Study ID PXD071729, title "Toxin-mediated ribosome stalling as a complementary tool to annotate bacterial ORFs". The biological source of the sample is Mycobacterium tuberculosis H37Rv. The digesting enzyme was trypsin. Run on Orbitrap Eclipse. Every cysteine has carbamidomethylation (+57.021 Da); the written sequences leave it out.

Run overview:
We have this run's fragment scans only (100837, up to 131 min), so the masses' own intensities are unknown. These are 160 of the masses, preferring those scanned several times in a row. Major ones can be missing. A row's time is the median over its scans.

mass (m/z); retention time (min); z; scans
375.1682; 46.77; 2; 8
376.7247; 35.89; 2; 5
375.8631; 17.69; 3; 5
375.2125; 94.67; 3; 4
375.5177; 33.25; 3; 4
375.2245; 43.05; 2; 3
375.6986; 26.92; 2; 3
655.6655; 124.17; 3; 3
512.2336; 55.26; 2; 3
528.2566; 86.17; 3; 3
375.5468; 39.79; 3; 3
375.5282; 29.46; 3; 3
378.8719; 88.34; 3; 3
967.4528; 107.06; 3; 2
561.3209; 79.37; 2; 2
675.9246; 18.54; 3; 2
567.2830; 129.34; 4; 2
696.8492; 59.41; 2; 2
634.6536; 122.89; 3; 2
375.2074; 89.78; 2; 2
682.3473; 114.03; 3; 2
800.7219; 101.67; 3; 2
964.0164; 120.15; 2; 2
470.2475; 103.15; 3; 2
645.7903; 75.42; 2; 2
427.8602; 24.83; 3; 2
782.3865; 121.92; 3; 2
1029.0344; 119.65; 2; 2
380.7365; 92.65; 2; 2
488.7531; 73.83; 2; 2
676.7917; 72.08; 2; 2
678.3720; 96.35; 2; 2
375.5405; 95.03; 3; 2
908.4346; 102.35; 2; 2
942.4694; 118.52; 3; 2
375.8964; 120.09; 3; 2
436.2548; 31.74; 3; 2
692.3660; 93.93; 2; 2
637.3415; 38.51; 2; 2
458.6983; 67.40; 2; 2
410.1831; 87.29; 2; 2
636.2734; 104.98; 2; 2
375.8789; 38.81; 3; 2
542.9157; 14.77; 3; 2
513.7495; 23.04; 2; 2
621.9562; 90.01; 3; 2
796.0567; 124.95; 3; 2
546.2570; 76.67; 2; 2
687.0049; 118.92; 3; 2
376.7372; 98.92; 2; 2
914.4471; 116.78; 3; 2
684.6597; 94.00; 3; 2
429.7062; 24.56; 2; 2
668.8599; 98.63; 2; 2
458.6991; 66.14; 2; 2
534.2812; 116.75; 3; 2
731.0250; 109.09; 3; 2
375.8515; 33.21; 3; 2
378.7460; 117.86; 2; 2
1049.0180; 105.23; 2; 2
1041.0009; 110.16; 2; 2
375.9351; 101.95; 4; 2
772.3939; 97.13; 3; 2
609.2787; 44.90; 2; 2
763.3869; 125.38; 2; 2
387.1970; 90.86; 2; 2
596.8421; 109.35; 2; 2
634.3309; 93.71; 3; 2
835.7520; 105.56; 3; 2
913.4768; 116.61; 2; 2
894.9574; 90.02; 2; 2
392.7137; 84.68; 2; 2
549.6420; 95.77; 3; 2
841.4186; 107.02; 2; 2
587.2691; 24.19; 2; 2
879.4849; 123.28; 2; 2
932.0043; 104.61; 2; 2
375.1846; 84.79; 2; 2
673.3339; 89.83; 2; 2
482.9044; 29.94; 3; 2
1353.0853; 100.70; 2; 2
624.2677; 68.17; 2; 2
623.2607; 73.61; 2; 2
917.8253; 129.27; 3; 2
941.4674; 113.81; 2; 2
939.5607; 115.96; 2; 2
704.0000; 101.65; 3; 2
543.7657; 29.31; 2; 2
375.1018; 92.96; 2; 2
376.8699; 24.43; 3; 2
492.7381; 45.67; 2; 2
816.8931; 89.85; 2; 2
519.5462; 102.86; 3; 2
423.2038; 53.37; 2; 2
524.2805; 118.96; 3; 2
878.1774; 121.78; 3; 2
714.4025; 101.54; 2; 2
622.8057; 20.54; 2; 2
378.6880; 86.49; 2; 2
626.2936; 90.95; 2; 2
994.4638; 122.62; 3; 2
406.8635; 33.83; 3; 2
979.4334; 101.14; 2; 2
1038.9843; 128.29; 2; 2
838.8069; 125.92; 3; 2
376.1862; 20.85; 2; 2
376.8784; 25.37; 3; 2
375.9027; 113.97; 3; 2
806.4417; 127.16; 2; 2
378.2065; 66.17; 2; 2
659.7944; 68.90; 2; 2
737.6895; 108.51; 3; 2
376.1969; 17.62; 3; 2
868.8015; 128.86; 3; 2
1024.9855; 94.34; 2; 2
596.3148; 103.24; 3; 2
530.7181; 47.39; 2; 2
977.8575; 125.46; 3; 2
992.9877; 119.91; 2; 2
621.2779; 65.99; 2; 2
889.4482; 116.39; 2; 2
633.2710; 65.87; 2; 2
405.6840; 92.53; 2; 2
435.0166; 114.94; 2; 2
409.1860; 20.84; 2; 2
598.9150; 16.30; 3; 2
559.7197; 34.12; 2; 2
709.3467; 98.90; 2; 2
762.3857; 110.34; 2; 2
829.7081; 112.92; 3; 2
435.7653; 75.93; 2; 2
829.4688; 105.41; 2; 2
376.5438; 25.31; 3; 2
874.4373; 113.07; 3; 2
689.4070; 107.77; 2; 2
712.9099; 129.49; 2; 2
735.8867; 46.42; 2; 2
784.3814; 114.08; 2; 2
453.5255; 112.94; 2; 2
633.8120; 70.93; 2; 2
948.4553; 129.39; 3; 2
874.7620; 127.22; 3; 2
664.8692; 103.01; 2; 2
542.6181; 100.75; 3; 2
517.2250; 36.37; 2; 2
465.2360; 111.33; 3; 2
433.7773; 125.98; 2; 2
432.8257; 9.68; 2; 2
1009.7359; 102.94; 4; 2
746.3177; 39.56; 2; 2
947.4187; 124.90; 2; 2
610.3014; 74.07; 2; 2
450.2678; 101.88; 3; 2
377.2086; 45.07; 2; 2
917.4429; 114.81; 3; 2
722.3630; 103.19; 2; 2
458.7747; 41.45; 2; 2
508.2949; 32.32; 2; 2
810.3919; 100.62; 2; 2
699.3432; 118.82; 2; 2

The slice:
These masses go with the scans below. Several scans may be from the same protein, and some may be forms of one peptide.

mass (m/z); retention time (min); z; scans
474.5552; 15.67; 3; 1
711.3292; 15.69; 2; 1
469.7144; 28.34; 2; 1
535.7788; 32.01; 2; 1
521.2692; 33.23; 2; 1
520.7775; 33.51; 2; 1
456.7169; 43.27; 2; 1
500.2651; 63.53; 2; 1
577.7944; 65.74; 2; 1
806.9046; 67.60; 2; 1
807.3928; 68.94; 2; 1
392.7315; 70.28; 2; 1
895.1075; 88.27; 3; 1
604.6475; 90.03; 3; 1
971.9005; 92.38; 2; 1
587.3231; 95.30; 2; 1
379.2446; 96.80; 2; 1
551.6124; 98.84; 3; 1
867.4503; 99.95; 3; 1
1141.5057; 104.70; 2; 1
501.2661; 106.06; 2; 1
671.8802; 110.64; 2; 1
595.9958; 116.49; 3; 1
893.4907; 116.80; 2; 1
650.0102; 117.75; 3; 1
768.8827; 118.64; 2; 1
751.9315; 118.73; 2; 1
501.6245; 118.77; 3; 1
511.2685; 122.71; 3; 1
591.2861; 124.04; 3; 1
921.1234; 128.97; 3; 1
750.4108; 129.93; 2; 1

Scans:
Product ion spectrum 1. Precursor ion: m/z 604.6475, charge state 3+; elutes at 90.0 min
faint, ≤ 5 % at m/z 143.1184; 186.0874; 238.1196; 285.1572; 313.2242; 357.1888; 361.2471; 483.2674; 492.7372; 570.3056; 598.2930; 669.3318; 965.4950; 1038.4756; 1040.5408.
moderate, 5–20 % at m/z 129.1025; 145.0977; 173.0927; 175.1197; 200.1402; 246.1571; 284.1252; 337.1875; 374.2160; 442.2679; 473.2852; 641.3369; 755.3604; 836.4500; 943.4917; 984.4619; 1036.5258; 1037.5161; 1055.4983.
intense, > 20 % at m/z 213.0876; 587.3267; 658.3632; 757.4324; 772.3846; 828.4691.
Putative IDs:
- AKIESENPDAVANVQAR [firm, 98%]
From: Meromycolate extension acyl carrier protein (acpM, P9WQF3)
Annotation:
175.1197,y1+
186.0874,AN internal
200.1402,b2+
213.0876,PD internal
246.1571,y2+
284.1252,PDA internal
285.1572,VAN internal
313.2242,b3+
357.1888,y3-NH3+
374.2160,y3+
442.2679,b4+
473.2852,y4+
492.7372,b9++
570.3056,y5-NH3+
587.3267,y5+
641.3369,y6-NH3+
658.3632,y6+
755.3604,b7-NH3+
757.4324,y7+
772.3846,b7+
828.4691,y8+
943.4917,y9+
984.4619,b9+
1038.4756,b10-NH3+
1040.5408,y10+
1055.4983,b10+

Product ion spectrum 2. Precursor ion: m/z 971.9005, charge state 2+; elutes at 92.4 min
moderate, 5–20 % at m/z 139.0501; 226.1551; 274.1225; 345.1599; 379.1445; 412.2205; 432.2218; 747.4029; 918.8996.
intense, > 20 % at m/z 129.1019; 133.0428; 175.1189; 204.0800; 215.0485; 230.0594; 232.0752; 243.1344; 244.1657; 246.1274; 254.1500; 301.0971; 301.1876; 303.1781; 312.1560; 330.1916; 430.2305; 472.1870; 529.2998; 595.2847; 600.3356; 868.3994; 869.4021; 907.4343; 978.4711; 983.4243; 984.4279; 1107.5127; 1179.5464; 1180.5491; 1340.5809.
Putative IDs: unassigned

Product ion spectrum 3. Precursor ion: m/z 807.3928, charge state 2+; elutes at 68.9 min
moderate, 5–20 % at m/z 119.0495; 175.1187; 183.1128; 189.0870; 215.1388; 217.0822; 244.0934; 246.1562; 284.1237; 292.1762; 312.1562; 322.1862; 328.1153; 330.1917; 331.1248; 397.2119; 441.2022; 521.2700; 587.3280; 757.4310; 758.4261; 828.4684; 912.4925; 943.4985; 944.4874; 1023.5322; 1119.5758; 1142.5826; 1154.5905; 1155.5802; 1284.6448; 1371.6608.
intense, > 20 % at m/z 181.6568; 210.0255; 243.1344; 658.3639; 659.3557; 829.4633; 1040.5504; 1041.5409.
Putative IDs:
- IESENPDAVAN[Deamidated]VQAR [tentative, 50%]
- IESENPDAVANVQ[Deamidated]AR [speculative, 25%]
- IESEN[Deamidated]PDAVANVQAR [speculative, 15%]
Same sequence; the site is what is uncertain.
From: Meromycolate extension acyl carrier protein (acpM, P9WQF3)
Annotation for the first candidate:
175.1187,y1+
189.0870,ES-CO internal
215.1388,a2+
217.0822,ES internal
243.1344,b2+
244.0934,EN internal
246.1562,y2+
284.1237,PDA internal
312.1562,b3-H2O+
331.1248,SEN internal
441.2022,b4-H2O+
521.2700,y10++
659.3557,y6+
758.4261,y7+
829.4633,y8+
944.4874,y9+
1023.5322,y10-H2O+
1041.5409,y10+
1155.5802,y11+
1284.6448,y12+
1371.6608,y13+

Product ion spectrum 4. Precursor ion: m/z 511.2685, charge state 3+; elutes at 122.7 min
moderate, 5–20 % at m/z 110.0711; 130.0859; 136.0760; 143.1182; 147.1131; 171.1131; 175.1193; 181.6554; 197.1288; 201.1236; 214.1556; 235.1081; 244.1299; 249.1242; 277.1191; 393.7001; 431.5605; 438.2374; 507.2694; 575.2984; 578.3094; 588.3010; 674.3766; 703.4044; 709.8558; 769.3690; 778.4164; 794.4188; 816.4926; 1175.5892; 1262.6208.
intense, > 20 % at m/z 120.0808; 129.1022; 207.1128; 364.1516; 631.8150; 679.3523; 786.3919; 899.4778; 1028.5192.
Putative IDs:
- IGVSFELPNHYQK [firm, 99%]
From: Fluoroquinolones export ATP-binding protein Rv2688c (Rv2688c, P9WQL7) (or a close relative)
Annotation:
110.0711,Imm-H
120.0808,Imm-F
129.1022,y1-H2O+
130.0859,y1-NH3+
136.0760,Imm-Y
143.1182,a2+
147.1131,y1+
171.1131,b2+
207.1128,SF-CO internal
235.1081,SF internal
244.1299,GVS internal
249.1242,FE-CO internal
277.1191,FE internal
364.1516,SFE internal
393.7001,y6++
438.2374,y3+
575.2984,y4+
588.3010,y9++
631.8150,y10++
709.8558,y12++
769.3690,y6-NH3+
786.3919,y6+
899.4778,y7+
1028.5192,y8+
1175.5892,y9+
1262.6208,y10+

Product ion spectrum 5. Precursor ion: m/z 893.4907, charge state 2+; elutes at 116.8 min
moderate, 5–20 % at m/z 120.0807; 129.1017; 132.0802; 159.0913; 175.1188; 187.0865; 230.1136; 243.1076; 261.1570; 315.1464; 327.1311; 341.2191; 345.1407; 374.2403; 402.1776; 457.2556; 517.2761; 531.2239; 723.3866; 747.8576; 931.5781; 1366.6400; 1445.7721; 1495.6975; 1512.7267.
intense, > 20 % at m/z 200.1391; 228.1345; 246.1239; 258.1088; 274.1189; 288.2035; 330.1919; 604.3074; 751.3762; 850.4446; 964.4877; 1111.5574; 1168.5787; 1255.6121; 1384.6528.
Putative IDs:
- NLLSQNADKVETVINK [good, 90%]
From: Antitoxin Rv0909 (Rv0909, P9WJ07)
Annotation:
129.1017,y1-H2O+
200.1391,a2+
228.1345,b2+
261.1570,y2+
341.2191,b3+
374.2403,y3+
723.3866,y13++
1445.7721,y13+
Probable second peptide in the scan: SWQESGFNVFSGGDLR, charge 2, m/z 893.41; its peaks: y1+ 175.1188, b2+ 274.1189, y2+ 288.2035, b3+ 402.1776, y5+ 517.2761, b4+ 531.2239, y6+ 604.3074, y7+ 751.3762, y8+ 850.4446, y9+ 964.4877, y10+ 1111.5574, y11+ 1168.5787, y12+ 1255.6121, y13+ 1384.6528

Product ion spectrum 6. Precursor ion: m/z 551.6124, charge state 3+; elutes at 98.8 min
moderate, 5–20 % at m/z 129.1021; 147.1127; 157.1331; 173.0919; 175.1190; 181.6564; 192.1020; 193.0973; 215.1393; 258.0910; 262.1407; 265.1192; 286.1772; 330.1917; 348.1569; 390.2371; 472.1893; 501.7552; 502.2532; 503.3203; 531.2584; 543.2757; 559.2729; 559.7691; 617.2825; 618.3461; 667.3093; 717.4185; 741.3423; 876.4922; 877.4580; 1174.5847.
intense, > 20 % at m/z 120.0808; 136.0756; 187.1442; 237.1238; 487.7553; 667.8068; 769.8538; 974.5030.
Putative IDs:
- TYTIAEPCVDIKDK [firm, 99%]
From: Ferredoxin (fdxC, O50433)
Annotation:
129.1021,y1-H2O+
136.0756,Imm-Y
147.1127,y1+
187.1442,TI-CO internal
215.1393,TI internal
237.1238,a2+
258.0910,PC internal
262.1407,y2+
265.1192,b2+
286.1772,TIA internal
348.1569,b3-H2O+
390.2371,y3+
472.1893,PCVD internal
487.7553,y8++
503.3203,y4+
543.2757,y9-H2O++
618.3461,y5+
717.4185,y6+
877.4580,y7+
974.5030,y8+
1174.5847,y10+

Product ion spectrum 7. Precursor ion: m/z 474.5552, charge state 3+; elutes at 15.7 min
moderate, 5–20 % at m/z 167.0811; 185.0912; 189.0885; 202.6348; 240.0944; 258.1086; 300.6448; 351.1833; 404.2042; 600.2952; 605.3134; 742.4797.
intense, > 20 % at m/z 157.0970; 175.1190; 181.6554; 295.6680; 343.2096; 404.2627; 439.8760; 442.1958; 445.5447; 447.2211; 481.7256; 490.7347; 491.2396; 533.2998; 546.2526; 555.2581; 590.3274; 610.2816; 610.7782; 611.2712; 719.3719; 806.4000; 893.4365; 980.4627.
Putative IDs:
- SPQESSSEGETKR [firm, 99%]
From: Uncharacterized protein Rv1155A (Rv1155A, A0A089QKZ7)
Annotation:
157.0970,a2+
167.0811,b2-H2O+
175.1190,y1+
185.0912,b2+
202.6348,y3++
258.1086,QE internal
295.6680,y5++
351.1833,y6-H2O++
404.2627,y3+
442.1958,b4+
445.5447,y12+++
447.2211,y8++
481.7256,y9-H2O++
490.7347,y9++
491.2396,y9++ 13C
533.2998,y4+
546.2526,y10-H2O++
555.2581,y10++
590.3274,y5+
610.2816,y11-H2O++
610.7782,y11-NH3++
719.3719,y6+
806.4000,y7+
893.4365,y8+
980.4627,y9+

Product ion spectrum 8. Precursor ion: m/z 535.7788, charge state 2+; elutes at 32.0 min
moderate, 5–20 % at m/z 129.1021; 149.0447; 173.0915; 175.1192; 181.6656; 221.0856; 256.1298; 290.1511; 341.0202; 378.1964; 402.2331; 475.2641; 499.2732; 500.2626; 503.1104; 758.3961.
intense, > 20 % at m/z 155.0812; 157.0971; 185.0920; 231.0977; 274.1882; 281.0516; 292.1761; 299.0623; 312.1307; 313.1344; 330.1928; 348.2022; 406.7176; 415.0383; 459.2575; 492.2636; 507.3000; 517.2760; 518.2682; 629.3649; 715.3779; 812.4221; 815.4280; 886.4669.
Putative IDs:
- SPAGEGIGPGTK [firm, 99%]
From: Thioredoxin TrxA (trxA, A0A0U0U0B1)
Annotation:
129.1021,y1-H2O+
157.0971,a2+
185.0920,b2+
256.1298,b3+
402.2331,y4+
459.2575,y5+
492.2636,y11++
629.3649,y7+
815.4280,y9+
886.4669,y10+

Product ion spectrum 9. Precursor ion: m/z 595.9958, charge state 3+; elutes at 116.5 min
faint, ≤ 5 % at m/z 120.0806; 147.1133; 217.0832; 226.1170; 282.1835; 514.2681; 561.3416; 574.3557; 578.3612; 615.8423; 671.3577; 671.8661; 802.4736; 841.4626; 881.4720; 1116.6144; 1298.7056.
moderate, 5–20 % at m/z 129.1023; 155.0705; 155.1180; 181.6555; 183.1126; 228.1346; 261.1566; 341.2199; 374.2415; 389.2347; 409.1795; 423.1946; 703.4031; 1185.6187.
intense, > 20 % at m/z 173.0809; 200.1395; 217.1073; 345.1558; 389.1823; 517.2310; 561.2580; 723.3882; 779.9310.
The same neutral mass as scan 5, at another charge and at about the same time. Recurring here: that scan's b2+, b3+, y2+, y3+ and y13++.
Putative IDs:
- NLLSQNADKVETVINK [firm, 99%]
From: Antitoxin Rv0909 (Rv0909, P9WJ07)
Annotation:
129.1023,y1-H2O+
147.1133,y1+
200.1395,a2+
228.1346,b2+
261.1566,y2+
341.2199,b3+
374.2415,y3+
574.3557,y5+
615.8423,y11++
671.3577,y12-NH3++
703.4031,y6+
723.3882,y13++
779.9310,y14++
802.4736,y7+

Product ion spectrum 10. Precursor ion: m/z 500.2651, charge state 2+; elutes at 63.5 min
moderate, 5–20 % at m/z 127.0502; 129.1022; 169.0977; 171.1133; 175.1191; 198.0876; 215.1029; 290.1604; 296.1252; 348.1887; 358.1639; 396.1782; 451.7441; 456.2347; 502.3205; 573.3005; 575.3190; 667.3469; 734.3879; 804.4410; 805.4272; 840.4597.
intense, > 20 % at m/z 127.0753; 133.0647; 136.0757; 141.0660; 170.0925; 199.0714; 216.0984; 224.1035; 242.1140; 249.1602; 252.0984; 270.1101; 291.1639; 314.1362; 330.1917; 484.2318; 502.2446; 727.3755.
Putative IDs:
- DAGVPIANSR [tentative, 60%]
- anything else [tentative, 40%]
From: Uncharacterized lipoprotein Rv2585c (Rv2585c, P9WL77) (or a close relative), if the peptide is right
Annotation:
175.1191,y1+
216.0984,a3+

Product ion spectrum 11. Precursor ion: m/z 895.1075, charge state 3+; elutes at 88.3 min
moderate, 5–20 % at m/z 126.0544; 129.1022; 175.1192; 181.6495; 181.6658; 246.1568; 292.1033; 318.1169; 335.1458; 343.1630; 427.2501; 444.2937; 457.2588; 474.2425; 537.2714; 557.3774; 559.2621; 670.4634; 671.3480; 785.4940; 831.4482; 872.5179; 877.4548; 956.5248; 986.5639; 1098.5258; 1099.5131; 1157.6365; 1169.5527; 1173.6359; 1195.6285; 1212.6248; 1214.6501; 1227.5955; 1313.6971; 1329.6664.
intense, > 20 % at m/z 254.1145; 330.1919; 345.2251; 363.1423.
Putative IDs:
- [Acetyl]-TQAATRPTNDAGQDGGNNSDILVVAR [firm, 99%]
From: Biotin synthase (bioB, P9WPQ7)
Annotation:
175.1192,y1+
246.1568,y2+
254.1145,b2-H2O+
343.1630,b3+
345.2251,y3+
444.2937,y4+
557.3774,y5+
670.4634,y6+
671.3480,b6+
785.4940,y7+
872.5179,y8+
986.5639,y9+
1098.5258,b10+
1157.6365,y11+
1169.5527,b11+
1214.6501,y12+
1329.6664,y13+

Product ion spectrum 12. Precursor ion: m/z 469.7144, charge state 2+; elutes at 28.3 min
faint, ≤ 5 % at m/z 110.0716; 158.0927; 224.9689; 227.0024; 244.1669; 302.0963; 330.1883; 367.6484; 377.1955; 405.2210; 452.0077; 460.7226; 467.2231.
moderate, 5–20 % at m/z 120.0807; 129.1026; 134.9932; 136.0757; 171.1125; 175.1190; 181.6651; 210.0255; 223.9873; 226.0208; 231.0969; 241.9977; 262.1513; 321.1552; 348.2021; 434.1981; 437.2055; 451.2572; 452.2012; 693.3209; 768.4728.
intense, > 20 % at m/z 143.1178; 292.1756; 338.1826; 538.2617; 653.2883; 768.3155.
Putative IDs:
- AVDDAEYR [firm, 99%]
From: Probable integral membrane protein (Rv2113, O33248)
Annotation:
136.0757,Imm-Y
143.1178,a2+
158.0927,y1-NH3+
171.1125,b2+
175.1190,y1+
302.0963,DDA internal
321.1552,y2-NH3+
338.1826,y2+
434.1981,y7++
467.2231,y3+
538.2617,y4+
653.2883,y5+
768.3155,y6+

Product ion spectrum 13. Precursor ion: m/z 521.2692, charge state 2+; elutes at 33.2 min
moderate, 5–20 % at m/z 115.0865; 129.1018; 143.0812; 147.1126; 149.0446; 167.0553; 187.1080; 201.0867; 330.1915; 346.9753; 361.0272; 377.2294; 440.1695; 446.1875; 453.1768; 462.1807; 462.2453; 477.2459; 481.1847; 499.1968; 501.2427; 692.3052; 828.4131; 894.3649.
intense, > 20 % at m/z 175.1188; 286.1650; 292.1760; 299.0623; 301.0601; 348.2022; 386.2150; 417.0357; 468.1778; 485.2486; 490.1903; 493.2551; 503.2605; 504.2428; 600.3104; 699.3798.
Putative IDs:
- AAAEVVDPNR [firm, 99%]
From: Long-chain-fatty-acid--CoA ligase FadD13 (fadD35, I6Y0X0)
Annotation:
115.0865,a2+
143.0812,b2+
175.1188,y1+
386.2150,y3+
501.2427,y4+
600.3104,y5+
699.3798,y6+
828.4131,y7+

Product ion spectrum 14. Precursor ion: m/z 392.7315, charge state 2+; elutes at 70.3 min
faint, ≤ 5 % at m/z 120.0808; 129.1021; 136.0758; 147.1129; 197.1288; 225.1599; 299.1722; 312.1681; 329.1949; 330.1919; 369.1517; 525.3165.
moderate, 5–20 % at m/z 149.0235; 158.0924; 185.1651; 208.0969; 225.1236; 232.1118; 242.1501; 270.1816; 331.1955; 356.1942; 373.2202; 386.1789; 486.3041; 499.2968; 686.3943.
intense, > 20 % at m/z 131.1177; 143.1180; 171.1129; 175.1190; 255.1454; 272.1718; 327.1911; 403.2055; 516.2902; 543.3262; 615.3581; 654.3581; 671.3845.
Putative IDs:
- LGVAPEAK [tentative, 50%]
- anything else [tentative, 50%]
From: Probable metallo-hydrolase Rv2300c (Rv2300c, P9WLD7), if the peptide is right
Annotation:
129.1021,y1-H2O+
143.1180,a2+
147.1129,y1+
171.1129,b2+
270.1816,b3+
654.3581,y7-NH3+
671.3845,y7+
Probable second peptide in the scan: LQGLTPR, charge 2, m/z 392.74; its peaks: y1+ 175.1190, b2+ 242.1501, y2+ 272.1718, b3+ 299.1722, y3+ 373.2202, y4+ 486.3041, y5+ 543.3262

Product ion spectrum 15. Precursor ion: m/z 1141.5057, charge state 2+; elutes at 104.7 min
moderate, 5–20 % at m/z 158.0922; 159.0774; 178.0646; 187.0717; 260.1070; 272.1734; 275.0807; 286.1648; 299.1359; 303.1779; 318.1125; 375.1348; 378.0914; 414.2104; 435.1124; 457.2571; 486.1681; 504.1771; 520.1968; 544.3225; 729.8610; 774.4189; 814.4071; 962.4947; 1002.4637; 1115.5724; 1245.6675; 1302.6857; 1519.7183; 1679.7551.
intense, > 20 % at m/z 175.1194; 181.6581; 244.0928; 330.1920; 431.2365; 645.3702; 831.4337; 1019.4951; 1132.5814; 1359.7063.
Putative IDs:
- DAGMEVCCGGILGMGETLQQR [firm, 99%]
From: Biotin synthase (bioB, P9WPQ7)
Annotation:
158.0922,y1-NH3+
159.0774,a2+
175.1194,y1+
187.0717,b2+
244.0928,b3+
260.1070,VC internal
275.0807,CGG internal
303.1779,y2+
318.1125,GME internal
375.1348,b4+
378.0914,CCG internal
414.2104,y3-NH3+
431.2365,y3+
435.1124,CCGG internal
486.1681,b5-H2O+
504.1771,b5+
544.3225,y4+
645.3702,y5+
774.4189,y6+
814.4071,y7-NH3+
831.4337,y7+
1002.4637,y9-NH3+
1019.4951,y9+
1132.5814,y10+
1245.6675,y11+
1302.6857,y12+
1359.7063,y13+
1679.7551,y15+

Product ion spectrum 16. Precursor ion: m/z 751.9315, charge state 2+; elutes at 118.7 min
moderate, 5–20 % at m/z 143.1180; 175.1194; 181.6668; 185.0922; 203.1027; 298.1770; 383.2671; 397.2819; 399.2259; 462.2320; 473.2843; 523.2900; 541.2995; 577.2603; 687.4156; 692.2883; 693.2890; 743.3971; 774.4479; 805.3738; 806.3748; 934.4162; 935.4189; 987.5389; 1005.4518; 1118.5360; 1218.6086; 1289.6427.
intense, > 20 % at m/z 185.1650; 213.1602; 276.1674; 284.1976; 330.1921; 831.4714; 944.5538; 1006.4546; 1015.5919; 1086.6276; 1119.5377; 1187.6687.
Putative IDs:
- TTLTAALGSTLAQVR [firm, 99%]
From: ESX-1 secretion-associated protein EspI (espI, P9WJC5)
Annotation:
175.1194,y1+
185.0922,b2-H2O+
203.1027,b2+
298.1770,b3-H2O+
399.2259,b4-H2O+
473.2843,y4+
541.2995,b6-H2O+
687.4156,y6+
774.4479,y7+
831.4714,y8+
944.5538,y9+
1015.5919,y10+
1086.6276,y11+
1187.6687,y12+
Probable second peptide in the scan: LVAVLAELDDADTR, charge 2, m/z 750.90; its peaks: b2+ 213.1602, y2+ 276.1674, b3+ 284.1976, b4+ 383.2671, y4+ 462.2320, y5+ 577.2603, y6+ 692.2883, y7+ 805.3738, y8+ 934.4162, y9+ 1005.4518, y10+ 1118.5360

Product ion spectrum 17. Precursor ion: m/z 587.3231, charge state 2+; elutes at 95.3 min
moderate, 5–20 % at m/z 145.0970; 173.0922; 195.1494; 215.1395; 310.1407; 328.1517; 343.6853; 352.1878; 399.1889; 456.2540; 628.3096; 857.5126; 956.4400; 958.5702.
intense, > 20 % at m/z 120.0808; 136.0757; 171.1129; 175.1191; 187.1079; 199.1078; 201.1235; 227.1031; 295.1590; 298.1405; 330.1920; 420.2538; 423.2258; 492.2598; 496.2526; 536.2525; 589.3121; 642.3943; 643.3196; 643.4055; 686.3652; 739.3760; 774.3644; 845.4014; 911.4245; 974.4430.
Putative IDs:
- TAATLVAGQWR [tentative, 60%]
- anything else [tentative, 40%]
From: DUF501 domain-containing protein (A4S10_01088, A0A066RVU5), if the peptide is right
Annotation:
145.0970,a2+
173.0922,b2+
175.1191,y1+
Probable second peptide in the scan: TPEAMFSYAR, charge 2, m/z 586.77; its peaks: b2+ 199.1078, b3+ 328.1517, b4+ 399.1889, y4+ 496.2526, y5+ 643.3196, y6+ 774.3644, y7+ 845.4014, y8+ 974.4430

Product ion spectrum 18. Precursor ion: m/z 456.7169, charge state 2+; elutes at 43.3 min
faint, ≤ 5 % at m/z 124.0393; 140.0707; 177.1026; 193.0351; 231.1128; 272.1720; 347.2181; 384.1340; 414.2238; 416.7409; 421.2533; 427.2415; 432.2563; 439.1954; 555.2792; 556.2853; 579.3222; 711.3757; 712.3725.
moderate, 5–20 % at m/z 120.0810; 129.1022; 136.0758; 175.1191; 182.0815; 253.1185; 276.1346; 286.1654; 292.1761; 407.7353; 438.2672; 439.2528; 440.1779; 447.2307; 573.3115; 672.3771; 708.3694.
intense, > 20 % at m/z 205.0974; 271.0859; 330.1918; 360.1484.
Putative IDs:
- GM[Oxidation]EFTVGR [good, 90%]
From: Fluoroquinolones export ATP-binding protein Rv2688c (Rv2688c, P9WQL7) (or a close relative)
Annotation:
120.0810,Imm-F
175.1191,y1+
432.2563,y4+
579.3222,y5+
708.3694,y6+

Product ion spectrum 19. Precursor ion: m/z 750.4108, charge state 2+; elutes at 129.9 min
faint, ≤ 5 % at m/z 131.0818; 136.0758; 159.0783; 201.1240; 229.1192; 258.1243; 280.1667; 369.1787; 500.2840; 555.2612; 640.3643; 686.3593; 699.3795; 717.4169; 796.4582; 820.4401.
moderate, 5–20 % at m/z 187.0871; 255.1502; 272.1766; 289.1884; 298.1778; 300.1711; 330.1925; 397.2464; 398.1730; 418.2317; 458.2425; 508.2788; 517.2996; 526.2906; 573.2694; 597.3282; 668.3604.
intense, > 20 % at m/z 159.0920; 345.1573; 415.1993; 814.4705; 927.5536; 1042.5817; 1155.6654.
Putative IDs:
- SAWLDIPSLVEAAK [firm, 99%]
From: Biotin synthase (bioB, P9WPQ7)
Annotation:
131.0818,a2+
159.0783,b2+
159.0920,Imm-W
201.1240,y2-NH3+
229.1192,LD internal
258.1243,AW internal
272.1766,WL-CO internal
280.1667,IPS-H2O internal
289.1884,y3+
298.1778,IPS internal
300.1711,WL internal
345.1573,b3+
397.2464,PSLV internal
415.1993,WLD internal
418.2317,y4+
458.2425,b4+
517.2996,y5+
526.2906,PSLVE internal
555.2612,b5-H2O+
573.2694,b5+
597.3282,PSLVEA internal
686.3593,b6+
717.4169,y7+
796.4582,y8-H2O+
814.4705,y8+
927.5536,y9+
1042.5817,y10+
1155.6654,y11+

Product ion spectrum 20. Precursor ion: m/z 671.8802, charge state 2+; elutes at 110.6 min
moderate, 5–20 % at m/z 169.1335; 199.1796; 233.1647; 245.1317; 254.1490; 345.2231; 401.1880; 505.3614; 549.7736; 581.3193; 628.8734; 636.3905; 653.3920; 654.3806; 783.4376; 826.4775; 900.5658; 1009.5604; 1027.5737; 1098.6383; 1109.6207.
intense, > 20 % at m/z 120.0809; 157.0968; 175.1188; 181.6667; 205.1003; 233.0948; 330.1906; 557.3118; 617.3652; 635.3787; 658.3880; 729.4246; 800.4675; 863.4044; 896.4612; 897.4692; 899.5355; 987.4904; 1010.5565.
Putative IDs:
- LMAQVAAGIEAIR [firm, 99%]
From: Biotin synthase (bioB, P9WPQ7)
Annotation:
175.1188,y1+
245.1317,b2+
658.3880,y6+
729.4246,y7+
783.4376,y8-NH3+
800.4675,y8+
899.5355,y9+
1009.5604,y10-H2O+
1010.5565,y10-NH3+
1027.5737,y10+
1098.6383,y11+

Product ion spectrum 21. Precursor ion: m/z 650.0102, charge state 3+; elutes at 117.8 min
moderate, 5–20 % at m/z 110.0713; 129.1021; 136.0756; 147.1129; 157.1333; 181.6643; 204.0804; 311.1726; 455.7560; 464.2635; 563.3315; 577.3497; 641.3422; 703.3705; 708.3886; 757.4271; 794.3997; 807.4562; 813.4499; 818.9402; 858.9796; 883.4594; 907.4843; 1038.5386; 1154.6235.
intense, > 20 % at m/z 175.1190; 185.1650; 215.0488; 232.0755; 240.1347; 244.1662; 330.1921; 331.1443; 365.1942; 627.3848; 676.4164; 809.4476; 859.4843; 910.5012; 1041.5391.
Putative IDs:
- ACVVINHIMPGEPNVAVK [firm, 99%]
From: ESX-1 secretion-associated protein EspI (espI, P9WJC5)
Annotation:
110.0713,Imm-H
129.1021,y1-H2O+
147.1129,y1+
204.0804,a2+
232.0755,b2+
311.1726,PNV internal
331.1443,b3+
365.1942,INH internal
455.7560,y9++
464.2635,VINH internal
627.3848,y6+
703.3705,y13++
794.3997,b7+
809.4476,y15++
813.4499,y8+
858.9796,y16++
859.4843,y16++ 13C
907.4843,b8+
910.5012,y9+
1041.5391,y10+
1154.6235,y11+

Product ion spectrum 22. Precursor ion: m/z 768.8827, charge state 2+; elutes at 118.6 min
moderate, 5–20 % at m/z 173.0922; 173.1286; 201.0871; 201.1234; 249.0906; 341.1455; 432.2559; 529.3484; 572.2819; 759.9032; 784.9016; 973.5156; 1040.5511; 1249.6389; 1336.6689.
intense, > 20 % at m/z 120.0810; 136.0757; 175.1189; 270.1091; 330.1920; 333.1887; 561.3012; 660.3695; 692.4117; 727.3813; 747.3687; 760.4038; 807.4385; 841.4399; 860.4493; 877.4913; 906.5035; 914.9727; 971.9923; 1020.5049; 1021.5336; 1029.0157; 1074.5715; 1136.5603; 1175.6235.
Putative IDs:
- EASLDDVFVEVTGR [firm, 99%]
From: Fluoroquinolones export ATP-binding protein Rv2688c (Rv2688c, P9WQL7) (or a close relative)
Annotation:
120.0810,Imm-F
173.0922,a2+
173.1286,SL-CO internal
175.1189,y1+
201.0871,b2+
201.1234,SL internal
270.1091,b3-H2O+
333.1887,y3+
432.2559,y4+
561.3012,y5+
660.3695,y6+
807.4385,y7+
906.5035,y8+
1021.5336,y9+
1136.5603,y10+
1249.6389,y11+
1336.6689,y12+

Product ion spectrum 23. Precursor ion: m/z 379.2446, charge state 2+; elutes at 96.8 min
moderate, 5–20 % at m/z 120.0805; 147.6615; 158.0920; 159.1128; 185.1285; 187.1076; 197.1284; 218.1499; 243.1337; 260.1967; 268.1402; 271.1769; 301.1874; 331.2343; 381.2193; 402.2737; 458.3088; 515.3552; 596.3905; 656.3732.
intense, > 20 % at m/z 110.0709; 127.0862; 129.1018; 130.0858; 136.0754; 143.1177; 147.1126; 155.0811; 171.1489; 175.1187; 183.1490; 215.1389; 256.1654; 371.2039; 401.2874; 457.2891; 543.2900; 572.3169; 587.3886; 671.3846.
Putative IDs:
- LELAALK [good, 90%]
From: Probable dipeptidase PepE (pepE, P9WHS7)
Annotation:
129.1018,y1-H2O+
130.0858,y1-NH3+
147.1126,y1+
215.1389,a2+
243.1337,b2+
260.1967,y2+
331.2343,y3+
402.2737,y4+
515.3552,y5+
Probable second peptide in the scan: VVGPIVDRPGK, charge 3, m/z 379.56; its peaks: b3+ 256.1654, y3+ 301.1874, y4+ 457.2891, y5+ 572.3169, y6+ 671.3846

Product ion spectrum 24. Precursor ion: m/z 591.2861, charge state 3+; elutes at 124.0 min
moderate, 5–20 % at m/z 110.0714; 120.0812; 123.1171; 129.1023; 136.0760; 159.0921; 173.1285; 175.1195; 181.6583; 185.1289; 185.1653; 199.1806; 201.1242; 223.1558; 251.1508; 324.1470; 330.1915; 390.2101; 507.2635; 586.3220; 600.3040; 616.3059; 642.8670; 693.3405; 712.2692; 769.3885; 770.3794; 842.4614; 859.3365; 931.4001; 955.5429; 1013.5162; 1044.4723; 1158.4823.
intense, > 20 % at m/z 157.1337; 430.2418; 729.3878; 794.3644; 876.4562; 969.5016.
Putative IDs:
- ALSDADWHFIADPASR [firm, 99%]
From: ESX-1 secretion-associated protein EspI (espI, P9WJC5)
Annotation:
110.0714,Imm-H
120.0812,Imm-F
157.1337,a2+
159.0921,Imm-W
173.1285,LS-CO internal
175.1195,y1+
185.1289,b2+
201.1242,LS internal
324.1470,WH internal
430.2418,y4+
507.2635,y9++
600.3040,y10++
616.3059,y6+
693.3405,y12++
729.3878,y7+
794.3644,y14++
876.4562,y8+
1013.5162,y9+

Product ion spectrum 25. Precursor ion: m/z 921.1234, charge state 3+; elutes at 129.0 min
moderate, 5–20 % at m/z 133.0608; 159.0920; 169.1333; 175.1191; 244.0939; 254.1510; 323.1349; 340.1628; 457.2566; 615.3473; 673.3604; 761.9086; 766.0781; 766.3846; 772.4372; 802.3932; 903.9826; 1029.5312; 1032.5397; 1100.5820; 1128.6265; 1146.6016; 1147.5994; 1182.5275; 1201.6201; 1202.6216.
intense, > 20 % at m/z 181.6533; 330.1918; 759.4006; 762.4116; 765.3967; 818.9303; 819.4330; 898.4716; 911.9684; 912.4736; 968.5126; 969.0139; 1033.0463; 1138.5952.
Putative IDs:
- NEVEINIACSLGM[Oxidation]LTAEQVDQLAAR [good, 90%]
From: Biotin synthase (bioB, P9WPQ7)
Annotation:
175.1191,y1+
244.0939,b2+
673.3604,y6+
772.4372,y7+
1029.5312,y9+
1100.5820,y10+
1201.6201,y11+
1202.6216,y11+ 13C

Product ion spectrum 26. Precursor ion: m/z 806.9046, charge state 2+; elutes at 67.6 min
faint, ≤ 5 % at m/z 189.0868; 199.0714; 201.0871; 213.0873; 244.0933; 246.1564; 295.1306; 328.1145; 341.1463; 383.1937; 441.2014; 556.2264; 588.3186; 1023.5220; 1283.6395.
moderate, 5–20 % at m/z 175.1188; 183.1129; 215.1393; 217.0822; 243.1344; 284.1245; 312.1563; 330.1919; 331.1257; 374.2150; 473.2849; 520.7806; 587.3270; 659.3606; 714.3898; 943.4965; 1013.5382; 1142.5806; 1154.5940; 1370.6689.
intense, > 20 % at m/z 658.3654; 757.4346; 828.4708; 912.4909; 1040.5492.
Against scan 1, the neutral mass is about 199.13 Da lighter. Shared peaks include that scan's y3+, y4+, y5+, y6+, y7+, y8+, y9+ and y10+. Shifted by that mass: scan 1's b4+ to 243.1344 (b2+ here).
Putative IDs:
- IESENPDAVANVQAR [firm, 99%]
From: Meromycolate extension acyl carrier protein (acpM, P9WQF3)
Annotation:
175.1188,y1+
189.0868,ES-CO internal
199.0714,ES-H2O internal
213.0873,PD internal
215.1393,a2+
217.0822,ES internal
243.1344,b2+
244.0933,EN internal
246.1564,y2+
284.1245,PDA internal
312.1563,b3-H2O+
331.1257,SEN internal
341.1463,ENP internal
374.2150,y3+
383.1937,PDAV internal
441.2014,b4-H2O+
473.2849,y4+
520.7806,y10++
556.2264,b5-NH3+
587.3270,y5+
658.3654,y6+
757.4346,y7+
828.4708,y8+
943.4965,y9+
1023.5220,y10-NH3+
1040.5492,y10+
1154.5940,y11+
1283.6395,y12+
1370.6689,y13+

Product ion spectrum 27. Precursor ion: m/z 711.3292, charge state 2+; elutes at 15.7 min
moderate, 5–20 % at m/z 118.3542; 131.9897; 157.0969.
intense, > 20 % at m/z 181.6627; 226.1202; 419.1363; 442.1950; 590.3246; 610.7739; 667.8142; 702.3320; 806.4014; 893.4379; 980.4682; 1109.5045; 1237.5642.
Same neutral mass as scan 7, at another charge and at about the same time. The peaks in common include that scan's b4+, y5+, y7+, y8+ and y9+.
Putative IDs:
- SPQESSSEGETKR [firm, 99%]
From: Uncharacterized protein Rv1155A (Rv1155A, A0A089QKZ7)
Annotation:
157.0969,a2+
226.1202,PQ internal
442.1950,b4+
590.3246,y5+
610.7739,y11-NH3++
667.8142,y12++
702.3320,precursor-H2O++
806.4014,y7+
893.4379,y8+
980.4682,y9+
1109.5045,y10+
1237.5642,y11+

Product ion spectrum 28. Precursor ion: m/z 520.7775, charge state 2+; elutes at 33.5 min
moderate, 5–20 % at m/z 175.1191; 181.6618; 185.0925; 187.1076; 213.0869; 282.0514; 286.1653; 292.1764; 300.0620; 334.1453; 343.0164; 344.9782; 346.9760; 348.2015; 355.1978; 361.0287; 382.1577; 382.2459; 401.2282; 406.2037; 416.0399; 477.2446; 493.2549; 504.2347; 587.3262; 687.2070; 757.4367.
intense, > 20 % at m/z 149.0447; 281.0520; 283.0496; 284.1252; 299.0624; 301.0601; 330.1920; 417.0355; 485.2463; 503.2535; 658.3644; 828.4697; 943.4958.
Compared with scan 26, the neutral mass is about 572.25 Da lighter. The peaks in common include that scan's y1+, y5+, y6+, y7+, y8+ and y9+.
Putative IDs:
- PDAVANVQAR [firm, 99%]
From: Meromycolate extension acyl carrier protein (acpM, P9WQF3)
Annotation:
175.1191,y1+
185.0925,a2+
213.0869,b2+
284.1252,b3+
587.3262,y5+
658.3644,y6+
757.4367,y7+
828.4697,y8+
943.4958,y9+

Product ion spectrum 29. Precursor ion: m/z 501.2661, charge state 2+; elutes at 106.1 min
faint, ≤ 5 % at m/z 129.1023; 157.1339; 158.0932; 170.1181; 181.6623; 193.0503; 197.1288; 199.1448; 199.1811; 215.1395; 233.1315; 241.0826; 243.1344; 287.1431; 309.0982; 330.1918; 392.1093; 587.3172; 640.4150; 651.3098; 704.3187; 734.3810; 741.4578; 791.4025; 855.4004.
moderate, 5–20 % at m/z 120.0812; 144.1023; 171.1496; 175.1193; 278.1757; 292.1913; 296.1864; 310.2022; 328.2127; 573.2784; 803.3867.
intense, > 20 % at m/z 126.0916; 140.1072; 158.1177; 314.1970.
Putative IDs:
- VVVMPWDR [good, 90%]
From: ESX-1 secretion-associated protein EspI (espI, P9WJC5)
Annotation:
158.0932,y1-NH3+
171.1496,a2+
175.1193,y1+
199.1448,b2+
287.1431,y4++
573.2784,y4+
704.3187,y5+
803.3867,y6+

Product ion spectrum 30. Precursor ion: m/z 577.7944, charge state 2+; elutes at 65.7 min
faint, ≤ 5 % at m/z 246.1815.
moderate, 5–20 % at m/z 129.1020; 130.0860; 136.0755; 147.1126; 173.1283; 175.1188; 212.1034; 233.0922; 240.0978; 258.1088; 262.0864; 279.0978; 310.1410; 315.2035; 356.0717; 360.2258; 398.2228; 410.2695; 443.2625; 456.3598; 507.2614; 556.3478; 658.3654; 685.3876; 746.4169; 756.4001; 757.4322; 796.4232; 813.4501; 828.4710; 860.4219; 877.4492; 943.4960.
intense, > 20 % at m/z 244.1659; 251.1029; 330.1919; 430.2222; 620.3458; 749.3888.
Compared with scan 28, the neutral mass is about 114.03 Da heavier. The peaks in common include that scan's y1+, y6+, y7+, y8+ and y9+.
Putative IDs:
- NPDAVANVQAR [fair, 80%]
- anything else [speculative, 20%]
From: Meromycolate extension acyl carrier protein (acpM, P9WQF3), if the peptide is right
Annotation:
175.1188,y1+
212.1034,b2+
658.3654,y6+
757.4322,y7+
828.4710,y8+
943.4960,y9+

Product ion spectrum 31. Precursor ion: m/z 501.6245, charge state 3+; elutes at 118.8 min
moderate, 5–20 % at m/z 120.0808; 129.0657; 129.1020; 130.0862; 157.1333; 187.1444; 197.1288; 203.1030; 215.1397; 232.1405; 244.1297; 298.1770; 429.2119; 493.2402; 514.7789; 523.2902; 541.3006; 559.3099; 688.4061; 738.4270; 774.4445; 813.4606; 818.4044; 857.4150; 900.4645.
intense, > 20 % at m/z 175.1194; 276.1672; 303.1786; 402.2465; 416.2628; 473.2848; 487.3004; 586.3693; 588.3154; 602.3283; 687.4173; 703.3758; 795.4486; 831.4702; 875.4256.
The same neutral mass as scan 16, in a different charge state and at about the same time. The peaks in common include scan 16's b2+, y1+, y4+, y6+, y7+ and y8+.
Putative IDs:
- TTLTAALGSTLAQVR [firm, 99%]
From: ESX-1 secretion-associated protein EspI (espI, P9WJC5)
Annotation:
175.1194,y1+
203.1030,b2+
244.1297,TAA internal
298.1770,b3-H2O+
402.2465,y3+
473.2848,y4+
541.3006,b6-H2O+
559.3099,b6+
586.3693,y5+
687.4173,y6+
774.4445,y7+
813.4606,y8-H2O+
831.4702,y8+

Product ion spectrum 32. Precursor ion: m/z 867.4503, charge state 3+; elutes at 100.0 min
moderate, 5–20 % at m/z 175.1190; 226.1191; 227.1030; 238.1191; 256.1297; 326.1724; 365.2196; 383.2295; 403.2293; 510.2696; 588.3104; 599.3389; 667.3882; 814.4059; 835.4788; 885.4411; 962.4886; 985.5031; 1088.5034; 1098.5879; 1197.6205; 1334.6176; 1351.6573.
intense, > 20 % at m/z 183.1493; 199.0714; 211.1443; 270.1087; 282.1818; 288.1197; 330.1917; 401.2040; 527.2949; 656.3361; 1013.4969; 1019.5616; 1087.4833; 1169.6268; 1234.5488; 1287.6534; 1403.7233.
Putative IDs:
- LRAEEASGAQLAPGTEPSPAPLGQPR [good, 90%]
From: ESX-1 secretion-associated protein EspI (espI, P9WJC5)
Annotation:
175.1190,y1+
226.1191,APG internal
238.1191,PGT-H2O internal
256.1297,PGT internal
282.1818,LAP internal
667.3882,y6+
814.4059,b8+
835.4788,y8+
885.4411,b9+
985.5031,a10+
1013.4969,b10+
1019.5616,y10+
1169.6268,a12+
1197.6205,b12+
1403.7233,y14+
Probable second peptide in the scan: DTALVFGQMDEPPGTR, charge 2, m/z 867.41; its peaks: b3+ 288.1197, b4+ 401.2040, y5+ 527.2949, y6+ 656.3361, y10+ 1087.4833, y11+ 1234.5488

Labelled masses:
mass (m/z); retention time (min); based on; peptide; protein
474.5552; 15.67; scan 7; SPQESSSEGETKR; Rv1155A
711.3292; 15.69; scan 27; SPQESSSEGETKR; Rv1155A
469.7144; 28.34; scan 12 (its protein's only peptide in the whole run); AVDDAEYR; Probable integral membrane protein (O33248) (rests on one peptide)
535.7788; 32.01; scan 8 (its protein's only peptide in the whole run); SPAGEGIGPGTK; trxA (rests on one peptide)
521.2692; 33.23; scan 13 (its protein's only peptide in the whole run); AAAEVVDPNR; fadD35 (rests on one peptide)
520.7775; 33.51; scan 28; PDAVANVQAR; acpM
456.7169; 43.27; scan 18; GM[Oxidation]EFTVGR; Rv2688c (or a close relative)
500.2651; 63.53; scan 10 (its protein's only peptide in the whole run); DAGVPIANSR (uncertain); Rv2585c (or a close relative), if the peptide is right (rests on one peptide)
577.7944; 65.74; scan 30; NPDAVANVQAR (uncertain); acpM, if the peptide is right
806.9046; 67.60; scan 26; IESENPDAVANVQAR; acpM
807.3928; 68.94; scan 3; IESENPDAVAN[Deamidated]VQAR (site uncertain); acpM
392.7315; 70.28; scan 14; LGVAPEAK (only a guess); Rv2300c, if the peptide is right
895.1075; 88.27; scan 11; [Acetyl]-TQAATRPTNDAGQDGGNNSDILVVAR; bioB
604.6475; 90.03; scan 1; AKIESENPDAVANVQAR; acpM
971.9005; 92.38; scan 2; unassigned; -
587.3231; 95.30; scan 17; TAATLVAGQWR (uncertain); DUF501 domain-containing protein (A0A066RVU5), if the peptide is right
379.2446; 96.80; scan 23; LELAALK; pepE
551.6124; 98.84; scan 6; TYTIAEPCVDIKDK; fdxC
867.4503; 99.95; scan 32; LRAEEASGAQLAPGTEPSPAPLGQPR; espI
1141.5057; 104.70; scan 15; DAGMEVCCGGILGMGETLQQR; bioB
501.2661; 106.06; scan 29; VVVMPWDR; espI
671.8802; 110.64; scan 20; LMAQVAAGIEAIR; bioB
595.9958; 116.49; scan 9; NLLSQNADKVETVINK; Rv0909
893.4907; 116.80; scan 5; NLLSQNADKVETVINK; Rv0909
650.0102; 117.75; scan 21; ACVVINHIMPGEPNVAVK; espI
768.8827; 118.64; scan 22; EASLDDVFVEVTGR; Rv2688c (or a close relative)
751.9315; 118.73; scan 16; TTLTAALGSTLAQVR; espI
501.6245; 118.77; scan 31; TTLTAALGSTLAQVR; espI
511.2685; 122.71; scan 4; IGVSFELPNHYQK; Rv2688c (or a close relative)
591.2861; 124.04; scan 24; ALSDADWHFIADPASR; espI
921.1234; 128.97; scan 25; NEVEINIACSLGM[Oxidation]LTAEQVDQLAAR; bioB
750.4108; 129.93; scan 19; SAWLDIPSLVEAAK; bioB

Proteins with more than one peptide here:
- Scans 1, 3, 26 and 28: 3 peptides of Meromycolate extension acyl carrier protein (acpM, P9WQF3). These scans cover residues 93-109 of its 115 residues. Scan 30 may belong here too.
- Scans 4, 18 and 22: 3 peptides of Fluoroquinolones export ATP-binding protein Rv2688c (Rv2688c, P9WQL7). These scans cover residues 37-44, 94-106 and 285-298 of its 301 residues. Each could also come from a close relative.
- Scans 11, 15, 19, 20 and 25: 5 peptides of Biotin synthase (bioB, P9WPQ7). These scans cover residues 2-27, 104-117, 140-177 and 214-234 of its 349 residues.
- Scans 16, 21, 24, 29, 31 and 32: 5 peptides of ESX-1 secretion-associated protein EspI (espI, P9WJC5). These scans cover residues 253-278, 431-445, 513-528, 589-606 and 621-628 of its 666 residues.